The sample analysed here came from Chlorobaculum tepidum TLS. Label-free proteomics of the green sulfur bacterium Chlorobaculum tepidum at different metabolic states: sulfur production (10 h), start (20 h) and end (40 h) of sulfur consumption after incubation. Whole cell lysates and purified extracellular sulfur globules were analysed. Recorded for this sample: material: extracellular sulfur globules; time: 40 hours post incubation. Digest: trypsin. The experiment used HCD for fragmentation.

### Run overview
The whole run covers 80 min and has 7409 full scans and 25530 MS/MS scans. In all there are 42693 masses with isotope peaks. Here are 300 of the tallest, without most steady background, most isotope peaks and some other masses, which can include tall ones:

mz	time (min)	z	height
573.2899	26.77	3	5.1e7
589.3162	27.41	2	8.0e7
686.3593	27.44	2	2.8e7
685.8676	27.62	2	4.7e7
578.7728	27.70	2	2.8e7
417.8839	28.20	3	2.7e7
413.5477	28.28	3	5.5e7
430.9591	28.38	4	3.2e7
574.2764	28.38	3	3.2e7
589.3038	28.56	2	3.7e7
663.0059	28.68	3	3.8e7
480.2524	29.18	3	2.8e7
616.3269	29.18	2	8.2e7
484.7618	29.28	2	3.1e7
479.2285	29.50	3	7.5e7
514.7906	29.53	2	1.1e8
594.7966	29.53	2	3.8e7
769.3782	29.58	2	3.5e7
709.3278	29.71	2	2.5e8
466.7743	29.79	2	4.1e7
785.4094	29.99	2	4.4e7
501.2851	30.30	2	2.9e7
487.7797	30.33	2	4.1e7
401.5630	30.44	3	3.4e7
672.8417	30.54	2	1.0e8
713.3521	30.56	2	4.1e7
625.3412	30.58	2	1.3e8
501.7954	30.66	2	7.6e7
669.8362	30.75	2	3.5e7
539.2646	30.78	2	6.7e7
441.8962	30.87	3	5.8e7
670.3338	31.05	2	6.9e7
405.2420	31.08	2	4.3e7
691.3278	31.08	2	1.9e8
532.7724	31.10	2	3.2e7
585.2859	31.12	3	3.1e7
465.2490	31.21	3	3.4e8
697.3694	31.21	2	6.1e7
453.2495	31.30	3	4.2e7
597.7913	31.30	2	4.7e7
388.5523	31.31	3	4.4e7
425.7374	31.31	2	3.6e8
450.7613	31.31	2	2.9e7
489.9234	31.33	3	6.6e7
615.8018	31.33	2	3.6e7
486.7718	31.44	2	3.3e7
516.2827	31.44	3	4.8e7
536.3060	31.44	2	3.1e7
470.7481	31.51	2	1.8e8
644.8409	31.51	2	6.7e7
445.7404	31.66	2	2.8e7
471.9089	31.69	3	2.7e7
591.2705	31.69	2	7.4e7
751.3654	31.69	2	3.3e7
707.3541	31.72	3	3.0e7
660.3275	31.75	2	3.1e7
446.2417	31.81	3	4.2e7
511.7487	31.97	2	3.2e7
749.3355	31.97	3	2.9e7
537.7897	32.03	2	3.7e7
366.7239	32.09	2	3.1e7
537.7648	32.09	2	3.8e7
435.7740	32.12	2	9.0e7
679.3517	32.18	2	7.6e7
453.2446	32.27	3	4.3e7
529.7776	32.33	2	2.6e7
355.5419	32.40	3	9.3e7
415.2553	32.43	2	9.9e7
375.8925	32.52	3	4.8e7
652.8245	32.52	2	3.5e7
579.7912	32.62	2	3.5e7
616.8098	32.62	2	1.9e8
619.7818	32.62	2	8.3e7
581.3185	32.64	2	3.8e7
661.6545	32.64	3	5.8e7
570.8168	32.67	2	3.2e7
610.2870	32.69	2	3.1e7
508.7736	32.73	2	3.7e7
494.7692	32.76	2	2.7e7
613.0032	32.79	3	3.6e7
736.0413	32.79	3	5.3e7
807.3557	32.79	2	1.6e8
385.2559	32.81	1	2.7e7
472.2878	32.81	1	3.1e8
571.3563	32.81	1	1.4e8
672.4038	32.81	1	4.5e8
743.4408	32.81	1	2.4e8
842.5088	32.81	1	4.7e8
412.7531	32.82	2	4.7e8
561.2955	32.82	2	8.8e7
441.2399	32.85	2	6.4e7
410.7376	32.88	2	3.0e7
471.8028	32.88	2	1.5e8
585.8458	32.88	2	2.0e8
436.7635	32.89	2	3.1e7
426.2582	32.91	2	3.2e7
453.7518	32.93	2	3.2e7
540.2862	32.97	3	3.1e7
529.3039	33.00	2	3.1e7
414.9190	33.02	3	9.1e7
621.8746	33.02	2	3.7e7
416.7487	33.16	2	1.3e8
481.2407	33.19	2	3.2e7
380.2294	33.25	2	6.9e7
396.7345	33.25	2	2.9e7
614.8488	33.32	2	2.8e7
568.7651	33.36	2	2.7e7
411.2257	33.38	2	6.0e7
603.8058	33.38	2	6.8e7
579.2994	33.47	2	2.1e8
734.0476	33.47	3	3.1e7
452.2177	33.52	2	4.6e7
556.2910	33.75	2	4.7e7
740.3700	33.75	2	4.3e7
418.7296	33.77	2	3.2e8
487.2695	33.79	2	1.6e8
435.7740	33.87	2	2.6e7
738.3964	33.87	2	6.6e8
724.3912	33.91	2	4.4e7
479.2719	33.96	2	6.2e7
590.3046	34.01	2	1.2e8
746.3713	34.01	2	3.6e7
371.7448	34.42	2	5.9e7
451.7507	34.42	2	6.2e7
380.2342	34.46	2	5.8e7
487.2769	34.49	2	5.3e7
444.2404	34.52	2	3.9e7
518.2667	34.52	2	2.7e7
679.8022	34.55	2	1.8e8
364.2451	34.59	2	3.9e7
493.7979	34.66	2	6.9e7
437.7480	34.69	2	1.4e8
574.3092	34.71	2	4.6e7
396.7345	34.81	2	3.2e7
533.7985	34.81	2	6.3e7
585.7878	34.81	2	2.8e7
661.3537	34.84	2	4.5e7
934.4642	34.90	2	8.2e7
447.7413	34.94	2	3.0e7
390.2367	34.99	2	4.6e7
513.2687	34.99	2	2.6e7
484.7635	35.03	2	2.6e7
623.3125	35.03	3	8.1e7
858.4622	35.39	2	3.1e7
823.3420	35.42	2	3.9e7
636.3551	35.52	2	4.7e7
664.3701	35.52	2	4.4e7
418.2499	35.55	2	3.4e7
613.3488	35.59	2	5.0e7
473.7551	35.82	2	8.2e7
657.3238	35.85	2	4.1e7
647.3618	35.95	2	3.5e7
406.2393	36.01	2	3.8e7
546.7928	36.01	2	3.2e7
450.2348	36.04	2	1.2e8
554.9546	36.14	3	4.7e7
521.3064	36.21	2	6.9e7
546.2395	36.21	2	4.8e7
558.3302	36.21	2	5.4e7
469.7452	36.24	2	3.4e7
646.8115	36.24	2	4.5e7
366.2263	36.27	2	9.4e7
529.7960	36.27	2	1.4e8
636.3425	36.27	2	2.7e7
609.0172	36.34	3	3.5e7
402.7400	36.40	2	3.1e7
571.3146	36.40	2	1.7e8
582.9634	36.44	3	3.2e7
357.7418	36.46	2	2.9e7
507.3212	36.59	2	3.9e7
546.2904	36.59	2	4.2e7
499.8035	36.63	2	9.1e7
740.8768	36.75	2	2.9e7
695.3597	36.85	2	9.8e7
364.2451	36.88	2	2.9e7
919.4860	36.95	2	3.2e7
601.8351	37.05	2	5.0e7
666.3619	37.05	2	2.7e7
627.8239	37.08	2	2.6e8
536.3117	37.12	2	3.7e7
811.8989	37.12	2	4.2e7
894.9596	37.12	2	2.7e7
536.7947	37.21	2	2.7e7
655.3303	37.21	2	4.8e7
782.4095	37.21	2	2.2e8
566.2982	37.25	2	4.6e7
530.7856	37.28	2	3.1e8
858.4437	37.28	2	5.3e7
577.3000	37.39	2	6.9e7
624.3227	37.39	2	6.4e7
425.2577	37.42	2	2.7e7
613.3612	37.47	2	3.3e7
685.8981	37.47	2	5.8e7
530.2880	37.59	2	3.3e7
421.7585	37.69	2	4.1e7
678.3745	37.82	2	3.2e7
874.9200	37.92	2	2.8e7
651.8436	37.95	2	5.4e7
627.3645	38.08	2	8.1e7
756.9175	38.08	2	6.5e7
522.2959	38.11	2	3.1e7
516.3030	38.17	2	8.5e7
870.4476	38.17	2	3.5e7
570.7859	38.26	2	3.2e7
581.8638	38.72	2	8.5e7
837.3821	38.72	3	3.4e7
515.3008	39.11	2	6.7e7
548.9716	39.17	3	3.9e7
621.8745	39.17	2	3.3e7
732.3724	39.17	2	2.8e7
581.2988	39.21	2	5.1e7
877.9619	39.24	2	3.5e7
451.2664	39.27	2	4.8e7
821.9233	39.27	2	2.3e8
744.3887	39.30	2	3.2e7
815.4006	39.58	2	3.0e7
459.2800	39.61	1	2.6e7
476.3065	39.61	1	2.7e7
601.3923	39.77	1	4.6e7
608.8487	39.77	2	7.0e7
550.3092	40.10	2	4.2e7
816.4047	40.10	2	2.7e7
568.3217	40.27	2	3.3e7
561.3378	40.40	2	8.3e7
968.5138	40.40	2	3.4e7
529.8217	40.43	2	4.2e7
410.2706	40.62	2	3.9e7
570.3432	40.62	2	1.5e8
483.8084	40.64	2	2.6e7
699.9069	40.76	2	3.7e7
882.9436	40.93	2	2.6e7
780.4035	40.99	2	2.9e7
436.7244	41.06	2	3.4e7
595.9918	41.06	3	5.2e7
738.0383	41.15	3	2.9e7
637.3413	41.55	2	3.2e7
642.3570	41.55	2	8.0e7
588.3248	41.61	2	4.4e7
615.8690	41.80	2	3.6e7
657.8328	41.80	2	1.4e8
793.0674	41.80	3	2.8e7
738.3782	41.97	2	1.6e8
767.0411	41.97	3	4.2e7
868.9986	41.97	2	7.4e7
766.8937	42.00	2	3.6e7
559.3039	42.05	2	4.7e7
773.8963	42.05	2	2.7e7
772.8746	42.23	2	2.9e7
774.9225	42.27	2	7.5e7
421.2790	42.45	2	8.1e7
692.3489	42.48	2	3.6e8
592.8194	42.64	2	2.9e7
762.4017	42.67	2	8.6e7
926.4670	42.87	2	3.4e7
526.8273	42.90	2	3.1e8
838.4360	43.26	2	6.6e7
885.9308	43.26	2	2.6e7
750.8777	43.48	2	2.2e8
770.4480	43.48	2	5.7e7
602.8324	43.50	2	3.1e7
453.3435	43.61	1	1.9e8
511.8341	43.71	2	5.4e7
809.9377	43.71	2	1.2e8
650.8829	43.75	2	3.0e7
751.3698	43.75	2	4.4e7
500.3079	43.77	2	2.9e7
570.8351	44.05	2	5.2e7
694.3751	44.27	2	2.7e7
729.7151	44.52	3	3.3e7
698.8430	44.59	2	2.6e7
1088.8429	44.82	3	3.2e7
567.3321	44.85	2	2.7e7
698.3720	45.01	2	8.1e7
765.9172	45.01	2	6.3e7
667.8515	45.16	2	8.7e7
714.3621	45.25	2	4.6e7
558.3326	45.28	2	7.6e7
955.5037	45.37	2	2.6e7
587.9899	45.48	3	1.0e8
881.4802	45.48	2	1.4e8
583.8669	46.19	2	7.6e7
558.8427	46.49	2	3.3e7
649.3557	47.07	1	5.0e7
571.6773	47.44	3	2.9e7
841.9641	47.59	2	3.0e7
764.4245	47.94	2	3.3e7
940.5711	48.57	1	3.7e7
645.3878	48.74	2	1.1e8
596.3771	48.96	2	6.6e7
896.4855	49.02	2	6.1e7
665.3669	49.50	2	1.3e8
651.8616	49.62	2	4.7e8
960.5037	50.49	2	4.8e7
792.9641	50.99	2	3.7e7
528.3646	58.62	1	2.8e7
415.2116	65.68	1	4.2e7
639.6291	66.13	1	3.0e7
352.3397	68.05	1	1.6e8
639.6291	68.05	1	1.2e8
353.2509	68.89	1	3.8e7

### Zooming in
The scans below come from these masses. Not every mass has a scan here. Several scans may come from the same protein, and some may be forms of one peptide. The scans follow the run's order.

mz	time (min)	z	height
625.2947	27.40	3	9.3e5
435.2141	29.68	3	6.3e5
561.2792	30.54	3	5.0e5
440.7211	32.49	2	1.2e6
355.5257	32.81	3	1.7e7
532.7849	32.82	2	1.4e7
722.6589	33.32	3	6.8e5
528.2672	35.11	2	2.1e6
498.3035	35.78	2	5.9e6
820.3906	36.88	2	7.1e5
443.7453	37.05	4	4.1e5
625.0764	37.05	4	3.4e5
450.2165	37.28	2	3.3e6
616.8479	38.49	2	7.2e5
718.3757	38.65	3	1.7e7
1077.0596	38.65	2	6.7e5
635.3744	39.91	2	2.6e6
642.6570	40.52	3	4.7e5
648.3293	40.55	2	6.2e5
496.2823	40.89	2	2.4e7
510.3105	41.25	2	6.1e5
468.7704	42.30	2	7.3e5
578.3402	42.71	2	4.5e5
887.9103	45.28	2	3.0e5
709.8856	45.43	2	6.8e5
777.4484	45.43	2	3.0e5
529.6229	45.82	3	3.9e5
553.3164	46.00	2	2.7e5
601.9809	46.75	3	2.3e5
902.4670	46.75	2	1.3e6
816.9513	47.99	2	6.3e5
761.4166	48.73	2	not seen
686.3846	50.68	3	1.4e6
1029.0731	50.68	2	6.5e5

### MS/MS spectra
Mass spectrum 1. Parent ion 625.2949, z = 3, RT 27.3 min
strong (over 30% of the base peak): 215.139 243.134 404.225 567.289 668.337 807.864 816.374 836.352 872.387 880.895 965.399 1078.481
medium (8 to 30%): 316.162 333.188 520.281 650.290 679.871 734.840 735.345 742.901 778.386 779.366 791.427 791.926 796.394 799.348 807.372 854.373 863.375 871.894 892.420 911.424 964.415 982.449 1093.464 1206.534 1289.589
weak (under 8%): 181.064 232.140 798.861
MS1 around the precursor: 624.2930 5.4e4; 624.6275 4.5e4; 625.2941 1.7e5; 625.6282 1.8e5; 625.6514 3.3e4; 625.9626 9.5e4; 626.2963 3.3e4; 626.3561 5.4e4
Potential peptides:
1. IEYNRTDADQTYATGR (confident)
Source protein: Ferric siderophore receptor, putative, TonB receptor family (CT1953, Q8KB41)
Peak assignments: a2 215.139, y2 232.140, b2 243.134, y3-NH3 316.162, y3 333.188, y4 404.225, y5 567.289, y6 668.337, y13(2+) 734.840, y13(2+) 13C 735.345, y7-H2O 778.386, y7-NH3 779.366, y7 796.394, y14-H2O(2+) 807.372, y14-NH3(2+) 807.864, y14(2+) 816.374, y15-H2O(2+) 871.894, y15-NH3(2+) 872.387, y15(2+) 880.895, b7 892.420, y8 911.424, b9 1078.481, b10 1206.534

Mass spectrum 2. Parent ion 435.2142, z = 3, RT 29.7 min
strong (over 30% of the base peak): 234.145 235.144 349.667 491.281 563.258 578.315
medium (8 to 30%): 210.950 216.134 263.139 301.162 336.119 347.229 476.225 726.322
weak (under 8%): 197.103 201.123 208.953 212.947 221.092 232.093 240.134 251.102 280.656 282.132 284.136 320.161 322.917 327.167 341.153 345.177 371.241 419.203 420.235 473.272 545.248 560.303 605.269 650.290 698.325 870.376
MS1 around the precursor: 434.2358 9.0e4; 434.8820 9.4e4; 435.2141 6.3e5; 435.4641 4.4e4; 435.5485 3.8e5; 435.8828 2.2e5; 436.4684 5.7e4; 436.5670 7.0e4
Potential peptides:
1. SGRFDYSGSISK (confident)
Source protein: TonB-dependent receptor-related protein (CT0935, Q8KDV9)
Peak assignments: int. SI 201.123, y2-H2O 216.134, int. SGS 232.093, y2 234.145, int. YS 251.102, y6-H2O(2+) 280.656, b5(2+) 282.132, b3-NH3 284.136, b3 301.162, int. SGSI 345.177, y3 347.229, int. RFD 419.203, y5-H2O 473.272, int. GRFD 476.225, y5 491.281, b5-H2O 545.248, y6-H2O 560.303, b5 563.258, y6 578.315, a6 698.325, b6 726.322, b8 870.376

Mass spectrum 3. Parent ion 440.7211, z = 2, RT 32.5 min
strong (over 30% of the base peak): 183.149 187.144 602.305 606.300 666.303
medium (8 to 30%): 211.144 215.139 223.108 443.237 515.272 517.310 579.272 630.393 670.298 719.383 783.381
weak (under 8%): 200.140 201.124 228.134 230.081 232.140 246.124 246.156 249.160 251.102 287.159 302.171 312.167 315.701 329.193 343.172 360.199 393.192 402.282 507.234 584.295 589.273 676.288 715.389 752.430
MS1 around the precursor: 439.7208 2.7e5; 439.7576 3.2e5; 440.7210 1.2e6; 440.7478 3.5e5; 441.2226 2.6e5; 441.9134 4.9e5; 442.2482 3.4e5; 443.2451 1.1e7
Potential peptides:
1. TLSWM[Oxidation]AR (confident)
Source protein: TonB-dependent receptor-related protein (CT0935, Q8KDV9)
Peak assignments: a2 187.144, b2 215.139, y2 246.156, b3 302.171, y3-CH4SO 329.193, y3 393.192, y4-CH4SO 515.272, y4 579.272, y5-CH4SO 602.305, y5 666.303, y6-CH4SO 715.389

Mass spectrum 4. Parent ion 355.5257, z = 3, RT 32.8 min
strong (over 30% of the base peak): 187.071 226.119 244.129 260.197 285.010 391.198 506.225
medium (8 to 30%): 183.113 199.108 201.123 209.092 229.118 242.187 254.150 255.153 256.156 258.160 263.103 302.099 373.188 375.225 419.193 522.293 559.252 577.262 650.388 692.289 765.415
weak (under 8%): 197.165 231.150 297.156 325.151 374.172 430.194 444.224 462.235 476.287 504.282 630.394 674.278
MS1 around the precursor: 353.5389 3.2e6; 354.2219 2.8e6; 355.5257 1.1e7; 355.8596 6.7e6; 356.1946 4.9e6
Potential peptides:
1. IDADKFDIK (confident)
Source protein: Large ribosomal subunit protein uL23 (rplW, Q8KAH4)
Peak assignments: a2 201.123, b2 229.118, y2-H2O 242.187, y2 260.197, int. DAD 302.099, y3 375.225, int. DKF 391.198, int. DADK 430.194, int. ADKF 462.235, y4-H2O 504.282, int. DKFD 506.225, y4 522.293, y5 650.388, y6 765.415

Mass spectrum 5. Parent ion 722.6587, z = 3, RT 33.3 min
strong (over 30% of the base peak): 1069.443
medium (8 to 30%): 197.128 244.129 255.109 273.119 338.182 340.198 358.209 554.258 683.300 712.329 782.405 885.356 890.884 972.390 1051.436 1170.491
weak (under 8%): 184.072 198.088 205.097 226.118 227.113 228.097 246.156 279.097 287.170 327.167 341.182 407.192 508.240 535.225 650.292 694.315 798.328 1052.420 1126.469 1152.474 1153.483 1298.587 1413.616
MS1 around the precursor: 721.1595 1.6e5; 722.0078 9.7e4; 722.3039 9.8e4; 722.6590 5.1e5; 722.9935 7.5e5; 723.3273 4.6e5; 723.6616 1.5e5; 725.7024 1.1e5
Potential peptides:
1. AGSGIGFYDKTPSSDESEYR (confident)
Source protein: Ferric siderophore receptor, putative, TonB receptor family (CT1953, Q8KB41)
Peak assignments: b3-H2O 198.088, int. GF 205.097, int. DK 244.129, b4-H2O 255.109, b4 273.119, int. YD 279.097, y2 338.182, int. YDK 407.192, int. YDKT 508.240, y9(2+) 535.225, y4 554.258, y5 683.300, y6 798.328, y7 885.356, y15(2+) 890.884, y8 972.390, y9-H2O 1051.436, y9-NH3 1052.420, y9 1069.443, y10-H2O 1152.474, y10-H2O 13C 1153.483, y10 1170.491, y11 1298.587, y12 1413.616

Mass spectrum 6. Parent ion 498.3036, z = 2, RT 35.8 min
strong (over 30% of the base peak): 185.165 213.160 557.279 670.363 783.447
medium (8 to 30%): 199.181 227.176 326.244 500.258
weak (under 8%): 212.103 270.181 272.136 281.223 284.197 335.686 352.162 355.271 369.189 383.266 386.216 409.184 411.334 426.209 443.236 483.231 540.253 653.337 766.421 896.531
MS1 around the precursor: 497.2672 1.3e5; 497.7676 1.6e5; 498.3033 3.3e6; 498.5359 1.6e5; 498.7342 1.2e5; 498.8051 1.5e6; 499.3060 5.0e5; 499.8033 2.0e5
Potential peptides:
1. VIILGGGPNR (confident)
Source protein: Carbamoyl-phosphate synthase, large subunit (carB2, Q8KC34)
Peak assignments: a2 185.165, int. II-CO 199.181, int. PN 212.103, b2 213.160, int. II 227.176, y2-NH3 272.136, int. ILG 284.197, b3 326.244, y7(2+) 335.686, y3-NH3 369.189, y3 386.216, y4-NH3 426.209, y4 443.236, y5-NH3 483.231, y5 500.258, y6-NH3 540.253, y6 557.279, y7-NH3 653.337, y7 670.363, y8-NH3 766.421, y8 783.447, y9 896.531

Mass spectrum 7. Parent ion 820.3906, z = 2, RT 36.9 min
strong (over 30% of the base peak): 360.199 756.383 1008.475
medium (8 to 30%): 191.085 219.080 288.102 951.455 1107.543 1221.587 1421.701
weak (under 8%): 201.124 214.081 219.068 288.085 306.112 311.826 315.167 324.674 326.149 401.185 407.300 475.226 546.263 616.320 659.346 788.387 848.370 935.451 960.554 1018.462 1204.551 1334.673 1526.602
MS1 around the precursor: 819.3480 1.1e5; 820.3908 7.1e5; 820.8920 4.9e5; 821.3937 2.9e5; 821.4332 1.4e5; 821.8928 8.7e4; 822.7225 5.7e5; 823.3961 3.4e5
Potential peptides:
1. M[Oxidation]ASLNVGYEIADGQR (confident)
Source protein: TonB-dependent receptor-related protein (CT0935, Q8KDV9)
Peak assignments: a2 191.085, int. SL 201.124, b2 219.080, b3-H2O 288.102, b3 306.112, int. SLN 315.167, y3 360.199, b4-H2O 401.185, y4 475.226, y5 546.263, y6 659.346, y7 788.387, y8 951.455, y9 1008.475, y10 1107.543, y11-NH3 1204.551, y11 1221.587, y12 1334.673, y13 1421.701

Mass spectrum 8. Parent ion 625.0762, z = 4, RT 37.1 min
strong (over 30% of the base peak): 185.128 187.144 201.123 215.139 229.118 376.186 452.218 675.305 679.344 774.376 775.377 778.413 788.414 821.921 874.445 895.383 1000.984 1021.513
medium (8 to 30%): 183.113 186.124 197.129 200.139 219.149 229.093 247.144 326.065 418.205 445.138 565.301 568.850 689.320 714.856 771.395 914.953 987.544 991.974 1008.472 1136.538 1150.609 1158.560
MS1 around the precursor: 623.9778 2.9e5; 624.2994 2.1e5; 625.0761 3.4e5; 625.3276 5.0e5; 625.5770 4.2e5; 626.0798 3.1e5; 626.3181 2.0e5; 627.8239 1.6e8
Potential peptides:
1. AIVTLGDGQTIDYYAKPAEKSEK (fairly confident)
Source protein: Large ribosomal subunit protein uL23 (rplW, Q8KAH4)
Peak assignments: b2 185.128, y12(2+) 714.856, y13(2+) 771.395, y7 788.414, y14(2+) 821.921, y9 987.544, y18-NH3(2+) 991.974, y10 1150.609

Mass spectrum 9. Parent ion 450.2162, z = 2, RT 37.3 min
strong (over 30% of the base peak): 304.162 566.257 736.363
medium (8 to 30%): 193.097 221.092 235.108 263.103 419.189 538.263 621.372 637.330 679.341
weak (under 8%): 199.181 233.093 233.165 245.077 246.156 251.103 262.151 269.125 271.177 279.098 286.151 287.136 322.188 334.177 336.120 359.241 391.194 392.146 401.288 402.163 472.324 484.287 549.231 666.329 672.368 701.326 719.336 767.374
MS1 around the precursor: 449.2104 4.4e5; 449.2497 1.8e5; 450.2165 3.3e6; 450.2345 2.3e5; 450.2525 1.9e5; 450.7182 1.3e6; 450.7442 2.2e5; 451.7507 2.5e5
Potential peptides:
1. YGLFDER (confident)
Source protein: TonB-dependent receptor-related protein (CT0935, Q8KDV9)
Peak assignments: a2 193.097, b2 221.092, int. FD-CO 235.108, int. DE 245.077, int. FD 263.103, y2-H2O 286.151, y2-NH3 287.136, y2 304.162, b3 334.177, int. FDE 392.146, y3-NH3 402.163, y3 419.189, y4-NH3 549.231, y4 566.257, y5 679.341, y6-NH3 719.336, y6 736.363

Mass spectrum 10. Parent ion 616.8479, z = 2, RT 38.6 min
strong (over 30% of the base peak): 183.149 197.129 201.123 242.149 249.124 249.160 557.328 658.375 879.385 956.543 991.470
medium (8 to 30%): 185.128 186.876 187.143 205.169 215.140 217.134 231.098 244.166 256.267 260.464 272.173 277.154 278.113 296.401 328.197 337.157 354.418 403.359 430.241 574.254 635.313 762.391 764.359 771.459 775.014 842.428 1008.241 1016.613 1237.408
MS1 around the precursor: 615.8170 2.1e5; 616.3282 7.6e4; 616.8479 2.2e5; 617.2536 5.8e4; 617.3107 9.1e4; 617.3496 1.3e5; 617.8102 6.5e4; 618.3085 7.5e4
Potential peptides:
1. IYNALTPEALK (fairly confident)
Source protein: DHH family protein (CT1181, Q8KD73)
Peak assignments: a2 249.160, b2 277.154, y5 557.328, y6 658.375, y7 771.459, y9 956.543
Likely co-fragmented peptide: GLALDEPSFER (2+, m/z 617.31): b3 242.149, y5 635.313, y6 764.359, y7 879.385

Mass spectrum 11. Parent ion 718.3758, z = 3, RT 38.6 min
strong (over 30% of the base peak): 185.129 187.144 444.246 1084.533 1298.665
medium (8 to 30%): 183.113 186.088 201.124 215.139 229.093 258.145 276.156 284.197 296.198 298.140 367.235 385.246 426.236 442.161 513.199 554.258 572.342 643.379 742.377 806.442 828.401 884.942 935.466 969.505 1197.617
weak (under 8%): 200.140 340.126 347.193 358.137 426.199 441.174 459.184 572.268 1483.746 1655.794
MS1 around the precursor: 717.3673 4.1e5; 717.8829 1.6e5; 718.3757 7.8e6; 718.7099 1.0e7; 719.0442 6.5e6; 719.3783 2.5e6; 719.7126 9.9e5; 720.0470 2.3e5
Compared with scan 8, the neutral mass is about 344.17 Da lighter. Shared peaks include that scan's b2. Shifted by that mass: scan 8's y7 to 444.246 (y4 here), y9 to 643.379 (y6 here), y10 to 806.442 (y7 here).
Potential peptides:
1. AIVTLGDGQTIDYYAKPAEK (confident)
Source protein: Large ribosomal subunit protein uL23 (rplW, Q8KAH4)
Peak assignments: int. VT-H2O 183.113, b2 185.129, int. GQ 186.088, int. TL-CO 187.144, int. AK 200.140, int. VT 201.124, int. TL 215.139, y2-H2O 258.145, y2 276.156, b3 284.197, int. PAE 298.140, y3 347.193, int. GDGQ 358.137, b4-H2O 367.235, b4 385.246, y4-H2O 426.236, int. DYY 442.161, y4 444.246, int. DYYA 513.199, y5 572.342, y6 643.379, y13(2+) 742.377, y7 806.442, y15(2+) 828.401, y16(2+) 884.942, y17(2+) 935.466, y8 969.505, y9 1084.533, y10 1197.617, y11 1298.665, y13 1483.746, y15 1655.794

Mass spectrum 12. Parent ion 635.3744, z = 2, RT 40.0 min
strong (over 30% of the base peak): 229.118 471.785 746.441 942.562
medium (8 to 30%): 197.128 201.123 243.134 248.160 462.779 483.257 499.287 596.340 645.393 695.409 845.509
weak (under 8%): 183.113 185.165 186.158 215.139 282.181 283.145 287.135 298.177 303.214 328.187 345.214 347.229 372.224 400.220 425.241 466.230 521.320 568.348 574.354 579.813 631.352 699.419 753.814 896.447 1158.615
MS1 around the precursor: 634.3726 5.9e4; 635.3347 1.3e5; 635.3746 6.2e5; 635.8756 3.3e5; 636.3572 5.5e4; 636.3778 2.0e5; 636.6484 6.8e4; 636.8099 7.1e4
Potential peptides:
1. LDVPVTANIVTK (confident)
Source protein: Ferric siderophore receptor, putative, TonB receptor family (CT1953, Q8KB41)
Peak assignments: int. VP 197.128, a2 201.123, b2 229.118, y2 248.160, int. TAN 287.135, int. PVT 298.177, b3 328.187, y3 347.229, int. TANI 400.220, b4 425.241, y9-H2O(2+) 462.779, y9(2+) 471.785, int. PVTAN 483.257, y10(2+) 521.320, y5 574.354, int. PVTANI 596.340, y6 645.393, y7 746.441, y8 845.509, y9 942.562

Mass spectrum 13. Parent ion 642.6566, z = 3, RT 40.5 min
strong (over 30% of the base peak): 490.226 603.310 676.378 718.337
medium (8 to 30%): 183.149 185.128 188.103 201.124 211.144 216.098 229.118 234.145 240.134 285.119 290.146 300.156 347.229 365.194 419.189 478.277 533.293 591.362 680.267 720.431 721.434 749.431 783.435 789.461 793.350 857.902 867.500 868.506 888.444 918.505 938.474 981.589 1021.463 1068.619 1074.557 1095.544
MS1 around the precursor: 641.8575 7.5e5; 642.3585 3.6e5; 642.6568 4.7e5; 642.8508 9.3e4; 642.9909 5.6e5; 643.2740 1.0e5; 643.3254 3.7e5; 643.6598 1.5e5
Potential peptides:
1. AGVHILGTSSDGIDLAEDR (confident)
Source protein: Carbamoyl-phosphate synthase, large subunit (carB2, Q8KC34)
Peak assignments: int. LA 185.128, int. ID-CO 201.124, int. ID 229.118, y2 290.146, int. DLA 300.156, b4 365.194, y3 419.189, b5 478.277, y4 490.226, b6 591.362, y5 603.310, y6 718.337, a8 721.434, b8 749.431, y8 888.444, b12 1095.544

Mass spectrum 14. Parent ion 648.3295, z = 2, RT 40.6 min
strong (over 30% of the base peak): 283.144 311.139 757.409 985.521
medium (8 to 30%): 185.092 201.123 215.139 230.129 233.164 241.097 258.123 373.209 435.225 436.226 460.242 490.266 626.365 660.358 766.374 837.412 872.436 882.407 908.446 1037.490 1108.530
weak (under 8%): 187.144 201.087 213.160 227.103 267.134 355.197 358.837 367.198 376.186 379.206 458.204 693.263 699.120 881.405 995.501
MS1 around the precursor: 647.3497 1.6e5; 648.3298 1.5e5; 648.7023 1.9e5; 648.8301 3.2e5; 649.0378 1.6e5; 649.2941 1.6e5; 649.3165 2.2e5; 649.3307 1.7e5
Potential peptides:
1. YFLDPSISPEK (confident)
Source protein: Hydrolase, haloacid dehalogenase-like family (CT0014, Q8KGF4)
Peak assignments: int. PS 185.092, int. SI 201.123, int. PE 227.103, a2 283.144, b2 311.139, y3-H2O 355.197, y3 373.209, int. FLD 376.186, y7(2+) 379.206, y4 460.242, y6 660.358, y7 757.409, y8 872.436, y9 985.521

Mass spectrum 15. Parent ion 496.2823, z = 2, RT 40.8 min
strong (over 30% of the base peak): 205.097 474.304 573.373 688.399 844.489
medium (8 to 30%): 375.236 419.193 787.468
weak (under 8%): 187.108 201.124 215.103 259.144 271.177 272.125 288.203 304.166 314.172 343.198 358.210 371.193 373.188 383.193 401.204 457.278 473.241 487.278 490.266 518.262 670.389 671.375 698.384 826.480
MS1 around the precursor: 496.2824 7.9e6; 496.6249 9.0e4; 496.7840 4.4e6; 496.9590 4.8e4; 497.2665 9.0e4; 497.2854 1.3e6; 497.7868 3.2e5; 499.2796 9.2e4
Potential peptides:
1. FGVDVVSIR (confident)
Source protein: Large ribosomal subunit protein uL23 (rplW, Q8KAH4)
Peak assignments: int. VS 187.108, int. SI 201.124, b2 205.097, int. VD 215.103, y2-NH3 271.177, int. GVD 272.125, y2 288.203, b3 304.166, int. VDV 314.172, y3-NH3 358.210, int. GVDV 371.193, y3 375.236, int. DVVS 401.204, b4 419.193, y4-NH3 457.278, y4 474.304, parent-H2O(2+) 487.278, a5 490.266, b5 518.262, y5 573.373, y6-H2O 670.389, y6-NH3 671.375, y6 688.399, y7 787.468, y8-H2O 826.480, y8 844.489

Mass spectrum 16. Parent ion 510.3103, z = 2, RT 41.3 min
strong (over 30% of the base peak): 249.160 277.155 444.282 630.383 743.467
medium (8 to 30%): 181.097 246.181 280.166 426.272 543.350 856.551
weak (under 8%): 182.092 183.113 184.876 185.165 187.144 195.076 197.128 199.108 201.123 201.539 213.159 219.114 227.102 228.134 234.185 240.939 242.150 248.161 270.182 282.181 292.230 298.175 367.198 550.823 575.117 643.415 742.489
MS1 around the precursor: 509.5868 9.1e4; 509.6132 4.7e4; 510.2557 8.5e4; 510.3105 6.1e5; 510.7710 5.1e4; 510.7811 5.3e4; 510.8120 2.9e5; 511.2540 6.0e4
Potential peptides:
1. YLLSVPTVK (confident)
Source protein: DHH family protein (CT1181, Q8KD73)
Peak assignments: int. PT-H2O 181.097, int. LS-H2O 183.113, int. VP 197.128, int. PT 199.108, int. LS 201.123, y2 246.181, a2 249.160, b2 277.155, int. VPT-H2O 280.166, int. VPT 298.175, y4-H2O 426.272, y4 444.282, y5 543.350, y6 630.383, y7 743.467, y8 856.551

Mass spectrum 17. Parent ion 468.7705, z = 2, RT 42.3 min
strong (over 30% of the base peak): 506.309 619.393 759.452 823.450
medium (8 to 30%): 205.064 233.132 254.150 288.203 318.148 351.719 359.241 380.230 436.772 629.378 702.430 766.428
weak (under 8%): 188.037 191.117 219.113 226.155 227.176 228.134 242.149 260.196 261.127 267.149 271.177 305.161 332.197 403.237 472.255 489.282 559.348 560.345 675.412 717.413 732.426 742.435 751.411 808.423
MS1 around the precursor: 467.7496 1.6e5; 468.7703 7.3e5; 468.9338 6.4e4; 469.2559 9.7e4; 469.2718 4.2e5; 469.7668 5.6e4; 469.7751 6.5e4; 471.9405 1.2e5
Potential peptides:
1. IGM[Oxidation]IFALR (confident)
Source protein: Biotin synthase (bioB, Q8KGB6)
Peak assignments: int. FA-CO 191.117, int. GM[Oxidation] 205.064, int. FA 219.113, int. M[Oxidation]I-CO 233.132, b3-CH4SO 254.150, int. M[Oxidation]I 261.127, y2-NH3 271.177, y2 288.203, b3 318.148, int. IFA 332.197, y3 359.241, parent-CH4SO(2+) 436.772, y4-NH3 489.282, y4 506.309, y5 619.393, y6-CH4SO 702.430, y7-CH4SO 759.452, y6 766.428, y7 823.450

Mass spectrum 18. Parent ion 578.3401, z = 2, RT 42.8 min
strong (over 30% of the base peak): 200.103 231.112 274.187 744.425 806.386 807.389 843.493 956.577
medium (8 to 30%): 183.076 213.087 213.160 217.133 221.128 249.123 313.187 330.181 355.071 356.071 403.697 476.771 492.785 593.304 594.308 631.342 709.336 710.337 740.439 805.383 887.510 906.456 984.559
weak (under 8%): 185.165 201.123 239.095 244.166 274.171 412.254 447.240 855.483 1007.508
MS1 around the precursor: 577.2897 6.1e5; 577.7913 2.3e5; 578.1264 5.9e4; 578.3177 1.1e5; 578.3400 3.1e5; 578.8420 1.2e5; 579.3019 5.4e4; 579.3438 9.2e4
Potential peptides:
1. AQLVILEDVR (confident)
Source protein: DHH family protein (CT1181, Q8KD73)
Peak assignments: b2-NH3 183.076, b2 200.103, y2 274.187, b3 313.187, b4 412.254, y5 631.342, y6 744.425, y7 843.493, y8 956.577

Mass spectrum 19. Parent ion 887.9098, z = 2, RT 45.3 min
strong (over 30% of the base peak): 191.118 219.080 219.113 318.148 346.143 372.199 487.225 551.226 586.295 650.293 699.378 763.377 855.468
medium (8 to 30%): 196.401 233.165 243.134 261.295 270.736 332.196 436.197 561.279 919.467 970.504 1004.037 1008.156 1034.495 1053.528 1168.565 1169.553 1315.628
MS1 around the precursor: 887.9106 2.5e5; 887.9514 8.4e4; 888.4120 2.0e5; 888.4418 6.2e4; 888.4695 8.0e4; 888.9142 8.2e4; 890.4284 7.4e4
Potential peptides:
1. AFIFDM[Oxidation]DGVLVDNM[Oxidation]R (confident)
Source protein: Hydrolase, haloacid dehalogenase-like family (CT0014, Q8KGF4)
Peak assignments: a2 191.118, b2 219.113, b3 332.196, y3-CH4SO 372.199, y3 436.197, y4-CH4SO 487.225, y4 551.226, y5-CH4SO 586.295, y5 650.293, y6-CH4SO 699.378, y6 763.377, y8-CH4SO 855.468, y8 919.467, y9 1034.495

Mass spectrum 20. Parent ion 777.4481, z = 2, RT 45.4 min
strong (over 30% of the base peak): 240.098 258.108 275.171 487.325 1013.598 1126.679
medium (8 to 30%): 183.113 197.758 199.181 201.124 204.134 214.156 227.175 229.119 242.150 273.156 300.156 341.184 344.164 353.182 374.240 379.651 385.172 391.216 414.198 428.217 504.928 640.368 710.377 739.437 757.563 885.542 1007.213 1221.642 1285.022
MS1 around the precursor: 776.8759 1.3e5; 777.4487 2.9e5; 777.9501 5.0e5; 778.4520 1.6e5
Potential peptides:
1. AVEQLGAGDILLVAGK (confident)
Source protein: UDP-N-acetylmuramoyl-L-alanyl-D-glutamate--2,6-diaminopimelate ligase (murE, Q8KGC9)
Peak assignments: int. IL-CO 199.181, int. VE-CO 201.124, y2 204.134, int. QL-CO 214.156, int. IL 227.175, int. VE 229.119, int. EQ-H2O 240.098, int. QL 242.150, int. EQ 258.108, y3 275.171, b3 300.156, y4 374.240, b4 428.217, y5 487.325, y9 885.542, y11 1013.598, y12 1126.679

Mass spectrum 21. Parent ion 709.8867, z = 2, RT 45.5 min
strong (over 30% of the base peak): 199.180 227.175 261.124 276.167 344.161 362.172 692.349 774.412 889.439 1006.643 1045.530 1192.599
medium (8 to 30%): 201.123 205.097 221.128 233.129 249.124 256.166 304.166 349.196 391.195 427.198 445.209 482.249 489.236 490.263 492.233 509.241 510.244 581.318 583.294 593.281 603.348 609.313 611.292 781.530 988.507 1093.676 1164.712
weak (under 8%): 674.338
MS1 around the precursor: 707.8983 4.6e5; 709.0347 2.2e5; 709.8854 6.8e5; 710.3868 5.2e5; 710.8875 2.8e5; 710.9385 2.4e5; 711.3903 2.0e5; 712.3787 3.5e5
Potential peptides:
1. LLFGVDGNIVDTR (confident)
Source protein: Ferric siderophore receptor, putative, TonB receptor family (CT1953, Q8KB41)
Peak assignments: a2 199.180, int. FG 205.097, b2 227.175, y2 276.167, int. FGV 304.166, y3 391.195, y4 490.263, y5 603.348, y7 774.412, y8 889.439, y9 988.507, y10 1045.530, y11 1192.599

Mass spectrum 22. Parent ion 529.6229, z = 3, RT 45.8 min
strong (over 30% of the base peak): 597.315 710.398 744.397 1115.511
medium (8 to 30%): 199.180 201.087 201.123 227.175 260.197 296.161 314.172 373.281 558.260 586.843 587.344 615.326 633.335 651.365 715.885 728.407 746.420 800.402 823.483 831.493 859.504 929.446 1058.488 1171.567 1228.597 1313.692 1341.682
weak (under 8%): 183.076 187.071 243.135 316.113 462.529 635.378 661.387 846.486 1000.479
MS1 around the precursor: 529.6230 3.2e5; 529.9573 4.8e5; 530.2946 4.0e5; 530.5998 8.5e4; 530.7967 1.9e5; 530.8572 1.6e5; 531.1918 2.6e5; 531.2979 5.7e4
Potential peptides:
1. VGEEGRPNIFDIIK (confident)
Source protein: Carbamoyl-phosphate synthase, large subunit (carB2, Q8KC34)
Peak assignments: y2 260.197, int. GEE 316.113, y3 373.281, y10(2+) 586.843, y5 635.378, y11(2+) 651.365, y12(2+) 715.885, y13(2+) 744.397

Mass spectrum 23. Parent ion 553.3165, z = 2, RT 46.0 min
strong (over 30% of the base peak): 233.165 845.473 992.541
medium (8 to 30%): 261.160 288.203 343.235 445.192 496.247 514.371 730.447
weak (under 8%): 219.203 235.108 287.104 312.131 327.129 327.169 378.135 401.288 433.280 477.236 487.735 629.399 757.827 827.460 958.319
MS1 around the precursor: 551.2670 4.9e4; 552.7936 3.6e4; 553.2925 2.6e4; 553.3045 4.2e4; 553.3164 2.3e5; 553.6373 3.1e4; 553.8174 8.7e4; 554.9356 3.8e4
Potential peptides:
1. LFDTDLIIR (confident)
Source protein: DHH family protein (CT1181, Q8KD73)
Peak assignments: a2 233.165, b2 261.160, y2 288.203, y3 401.288, int. DTDL 445.192, b4 477.236, y4 514.371, y5 629.399, y6 730.447, y7-H2O 827.460, y7 845.473, y8 992.541

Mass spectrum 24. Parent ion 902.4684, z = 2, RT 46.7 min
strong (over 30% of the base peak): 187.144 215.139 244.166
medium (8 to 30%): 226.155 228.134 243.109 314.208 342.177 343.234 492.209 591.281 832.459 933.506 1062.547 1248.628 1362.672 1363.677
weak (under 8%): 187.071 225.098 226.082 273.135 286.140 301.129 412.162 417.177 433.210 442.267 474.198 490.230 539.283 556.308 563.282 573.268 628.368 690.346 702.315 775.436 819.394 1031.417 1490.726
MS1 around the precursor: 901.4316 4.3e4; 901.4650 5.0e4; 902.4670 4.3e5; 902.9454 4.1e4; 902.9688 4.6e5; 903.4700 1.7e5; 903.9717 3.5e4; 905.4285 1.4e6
Potential peptides:
1. TLVQNWETGFGEVVPK (confident)
Source protein: TonB-dependent receptor-related protein (CT0935, Q8KDV9)
Peak assignments: int. GE 187.071, a2 187.144, b2 215.139, y2-H2O 226.155, int. VQ 228.134, int. QN 243.109, y2 244.166, int. NW-CO 273.135, int. GEV 286.140, int. NW 301.129, b3 314.208, int. VQN 342.177, y3 343.234, int. WET 417.177, int. FGEV 433.210, b4 442.267, int. WETG 474.198, b5-NH3 539.283, b5 556.308, y6 628.368, y7 775.436, y8 832.459, y9 933.506, y10 1062.547, y11 1248.628, y12 1362.672, y12 13C 1363.677, y13 1490.726

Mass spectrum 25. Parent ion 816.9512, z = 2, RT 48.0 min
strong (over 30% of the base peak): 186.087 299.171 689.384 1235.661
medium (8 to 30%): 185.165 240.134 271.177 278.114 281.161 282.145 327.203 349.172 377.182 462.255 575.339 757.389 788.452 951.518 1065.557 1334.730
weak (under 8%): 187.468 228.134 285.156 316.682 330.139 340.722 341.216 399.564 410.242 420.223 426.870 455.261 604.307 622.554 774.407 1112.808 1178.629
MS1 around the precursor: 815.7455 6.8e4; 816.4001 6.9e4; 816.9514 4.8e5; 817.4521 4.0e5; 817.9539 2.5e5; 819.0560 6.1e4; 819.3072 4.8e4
Potential peptides:
1. NALVGINYVNLLSDK (confident)
Source protein: Ferric siderophore receptor, putative, TonB receptor family (CT1953, Q8KB41)
Peak assignments: b2 186.087, int. IN 228.134, a3 271.177, int. NY 278.114, b3-H2O 281.161, b3-NH3 282.145, int. GIN 285.156, b3 299.171, int. VNL 327.203, int. NLL 341.216, y3 349.172, int. NYV 377.182, b5 455.261, y4 462.255, y5 575.339, y6 689.384, y7 788.452, y8 951.518, y9 1065.557, y11 1235.661, y12 1334.730

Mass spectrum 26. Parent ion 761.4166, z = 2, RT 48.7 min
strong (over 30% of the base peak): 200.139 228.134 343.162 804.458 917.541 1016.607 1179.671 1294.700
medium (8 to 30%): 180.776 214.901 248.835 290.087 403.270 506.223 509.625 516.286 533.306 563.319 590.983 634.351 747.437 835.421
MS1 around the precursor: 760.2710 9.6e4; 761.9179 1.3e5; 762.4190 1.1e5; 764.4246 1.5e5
Potential peptides:
1. NIDYVLGLTGLTSR (confident)
Source protein: Hydrolase, haloacid dehalogenase-like family (CT0014, Q8KGF4)
Peak assignments: a2 200.139, b2 228.134, b3 343.162, b4 506.223, y5 533.306, y6 634.351, y7 747.437, y8 804.458, y9 917.541, y10 1016.607, y11 1179.671, y12 1294.700

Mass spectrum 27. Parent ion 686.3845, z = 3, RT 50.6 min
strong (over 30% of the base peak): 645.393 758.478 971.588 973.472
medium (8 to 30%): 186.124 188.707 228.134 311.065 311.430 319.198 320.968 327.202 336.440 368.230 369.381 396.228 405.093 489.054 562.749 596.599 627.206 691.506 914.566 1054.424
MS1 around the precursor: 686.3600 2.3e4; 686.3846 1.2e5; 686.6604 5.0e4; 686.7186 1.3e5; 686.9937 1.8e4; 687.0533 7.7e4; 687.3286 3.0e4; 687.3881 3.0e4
Potential peptides:
1. GPAAVQYGSAAIGGVINVITAK (fairly confident)
Source protein: TonB-dependent receptor-related protein (CT0935, Q8KDV9)
Peak assignments: int. VQ 228.134, y3 319.198, int. VIN 327.202, a5 368.230, b5 396.228, y6 645.393, y7 758.478, y9 914.566, y10 971.588, b11 973.472

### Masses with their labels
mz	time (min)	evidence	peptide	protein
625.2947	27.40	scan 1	IEYNRTDADQTYATGR	Ferric siderophore receptor, putative, TonB receptor family (Q8KB41)
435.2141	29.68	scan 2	SGRFDYSGSISK	TonB-dependent receptor-related protein (Q8KDV9)
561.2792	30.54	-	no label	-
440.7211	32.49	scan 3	TLSWM[Oxidation]AR	TonB-dependent receptor-related protein (Q8KDV9)
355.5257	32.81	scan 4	IDADKFDIK	rplW
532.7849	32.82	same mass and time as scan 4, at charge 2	IDADKFDIK	rplW
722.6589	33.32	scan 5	AGSGIGFYDKTPSSDESEYR	Ferric siderophore receptor, putative, TonB receptor family (Q8KB41)
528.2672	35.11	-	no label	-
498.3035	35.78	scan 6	VIILGGGPNR	carB2
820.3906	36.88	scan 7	M[Oxidation]ASLNVGYEIADGQR	TonB-dependent receptor-related protein (Q8KDV9)
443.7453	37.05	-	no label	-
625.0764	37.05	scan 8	AIVTLGDGQTIDYYAKPAEKSEK	rplW
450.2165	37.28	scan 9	YGLFDER	TonB-dependent receptor-related protein (Q8KDV9)
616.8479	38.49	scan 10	IYNALTPEALK	DHH family protein (Q8KD73)
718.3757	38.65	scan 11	AIVTLGDGQTIDYYAKPAEK	rplW
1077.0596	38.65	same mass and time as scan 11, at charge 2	AIVTLGDGQTIDYYAKPAEK	rplW
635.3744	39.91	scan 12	LDVPVTANIVTK	Ferric siderophore receptor, putative, TonB receptor family (Q8KB41)
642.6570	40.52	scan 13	AGVHILGTSSDGIDLAEDR	carB2
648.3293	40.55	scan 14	YFLDPSISPEK	Hydrolase, haloacid dehalogenase-like family (Q8KGF4)
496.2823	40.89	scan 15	FGVDVVSIR	rplW
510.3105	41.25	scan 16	YLLSVPTVK	DHH family protein (Q8KD73)
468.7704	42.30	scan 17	IGM[Oxidation]IFALR	bioB
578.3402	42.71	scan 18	AQLVILEDVR	DHH family protein (Q8KD73)
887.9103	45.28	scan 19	AFIFDM[Oxidation]DGVLVDNM[Oxidation]R	Hydrolase, haloacid dehalogenase-like family (Q8KGF4)
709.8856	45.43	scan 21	LLFGVDGNIVDTR	Ferric siderophore receptor, putative, TonB receptor family (Q8KB41)
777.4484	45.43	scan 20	AVEQLGAGDILLVAGK	murE
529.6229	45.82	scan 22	VGEEGRPNIFDIIK	carB2
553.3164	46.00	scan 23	LFDTDLIIR	DHH family protein (Q8KD73)
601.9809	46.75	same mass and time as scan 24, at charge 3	TLVQNWETGFGEVVPK	TonB-dependent receptor-related protein (Q8KDV9)
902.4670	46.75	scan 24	TLVQNWETGFGEVVPK	TonB-dependent receptor-related protein (Q8KDV9)
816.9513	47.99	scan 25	NALVGINYVNLLSDK	Ferric siderophore receptor, putative, TonB receptor family (Q8KB41)
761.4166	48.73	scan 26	NIDYVLGLTGLTSR	Hydrolase, haloacid dehalogenase-like family (Q8KGF4)
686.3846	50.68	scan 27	GPAAVQYGSAAIGGVINVITAK	TonB-dependent receptor-related protein (Q8KDV9)
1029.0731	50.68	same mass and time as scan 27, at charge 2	GPAAVQYGSAAIGGVINVITAK	TonB-dependent receptor-related protein (Q8KDV9)

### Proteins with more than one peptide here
- Scans 1, 5, 12, 21 and 25: 5 peptides of Ferric siderophore receptor, putative, TonB receptor family (CT1953, Q8KB41). These scans cover residues 135-146, 261-280, 431-445, 461-476 and 507-519 of its 844 residues.
- Scans 2, 3, 7, 9, 24 and 27: 6 peptides of TonB-dependent receptor-related protein (CT0935, Q8KDV9). These scans cover residues 163-184, 213-224, 248-262, 309-315, 388-394 and 599-614 of its 675 residues.
- Scans 4, 8, 11 and 15: 4 peptides of Large ribosomal subunit protein uL23 (rplW, Q8KAH4). These scans cover residues 30-38, 45-53 and 81-103 of its 103 residues.
- Scans 6, 13 and 22: 3 peptides of Carbamoyl-phosphate synthase, large subunit (carB2, Q8KC34). These scans cover residues 96-105, 191-209 and 535-548 of its 618 residues.
- Scans 10, 16, 18 and 23: 4 peptides of DHH family protein (CT1181, Q8KD73). These scans cover residues 222-232, 266-283 and 335-344 of its 353 residues.
- Scans 14, 19 and 26: 3 peptides of Hydrolase, haloacid dehalogenase-like family (CT0014, Q8KGF4). These scans cover residues 11-25, 63-73 and 123-136 of its 234 residues.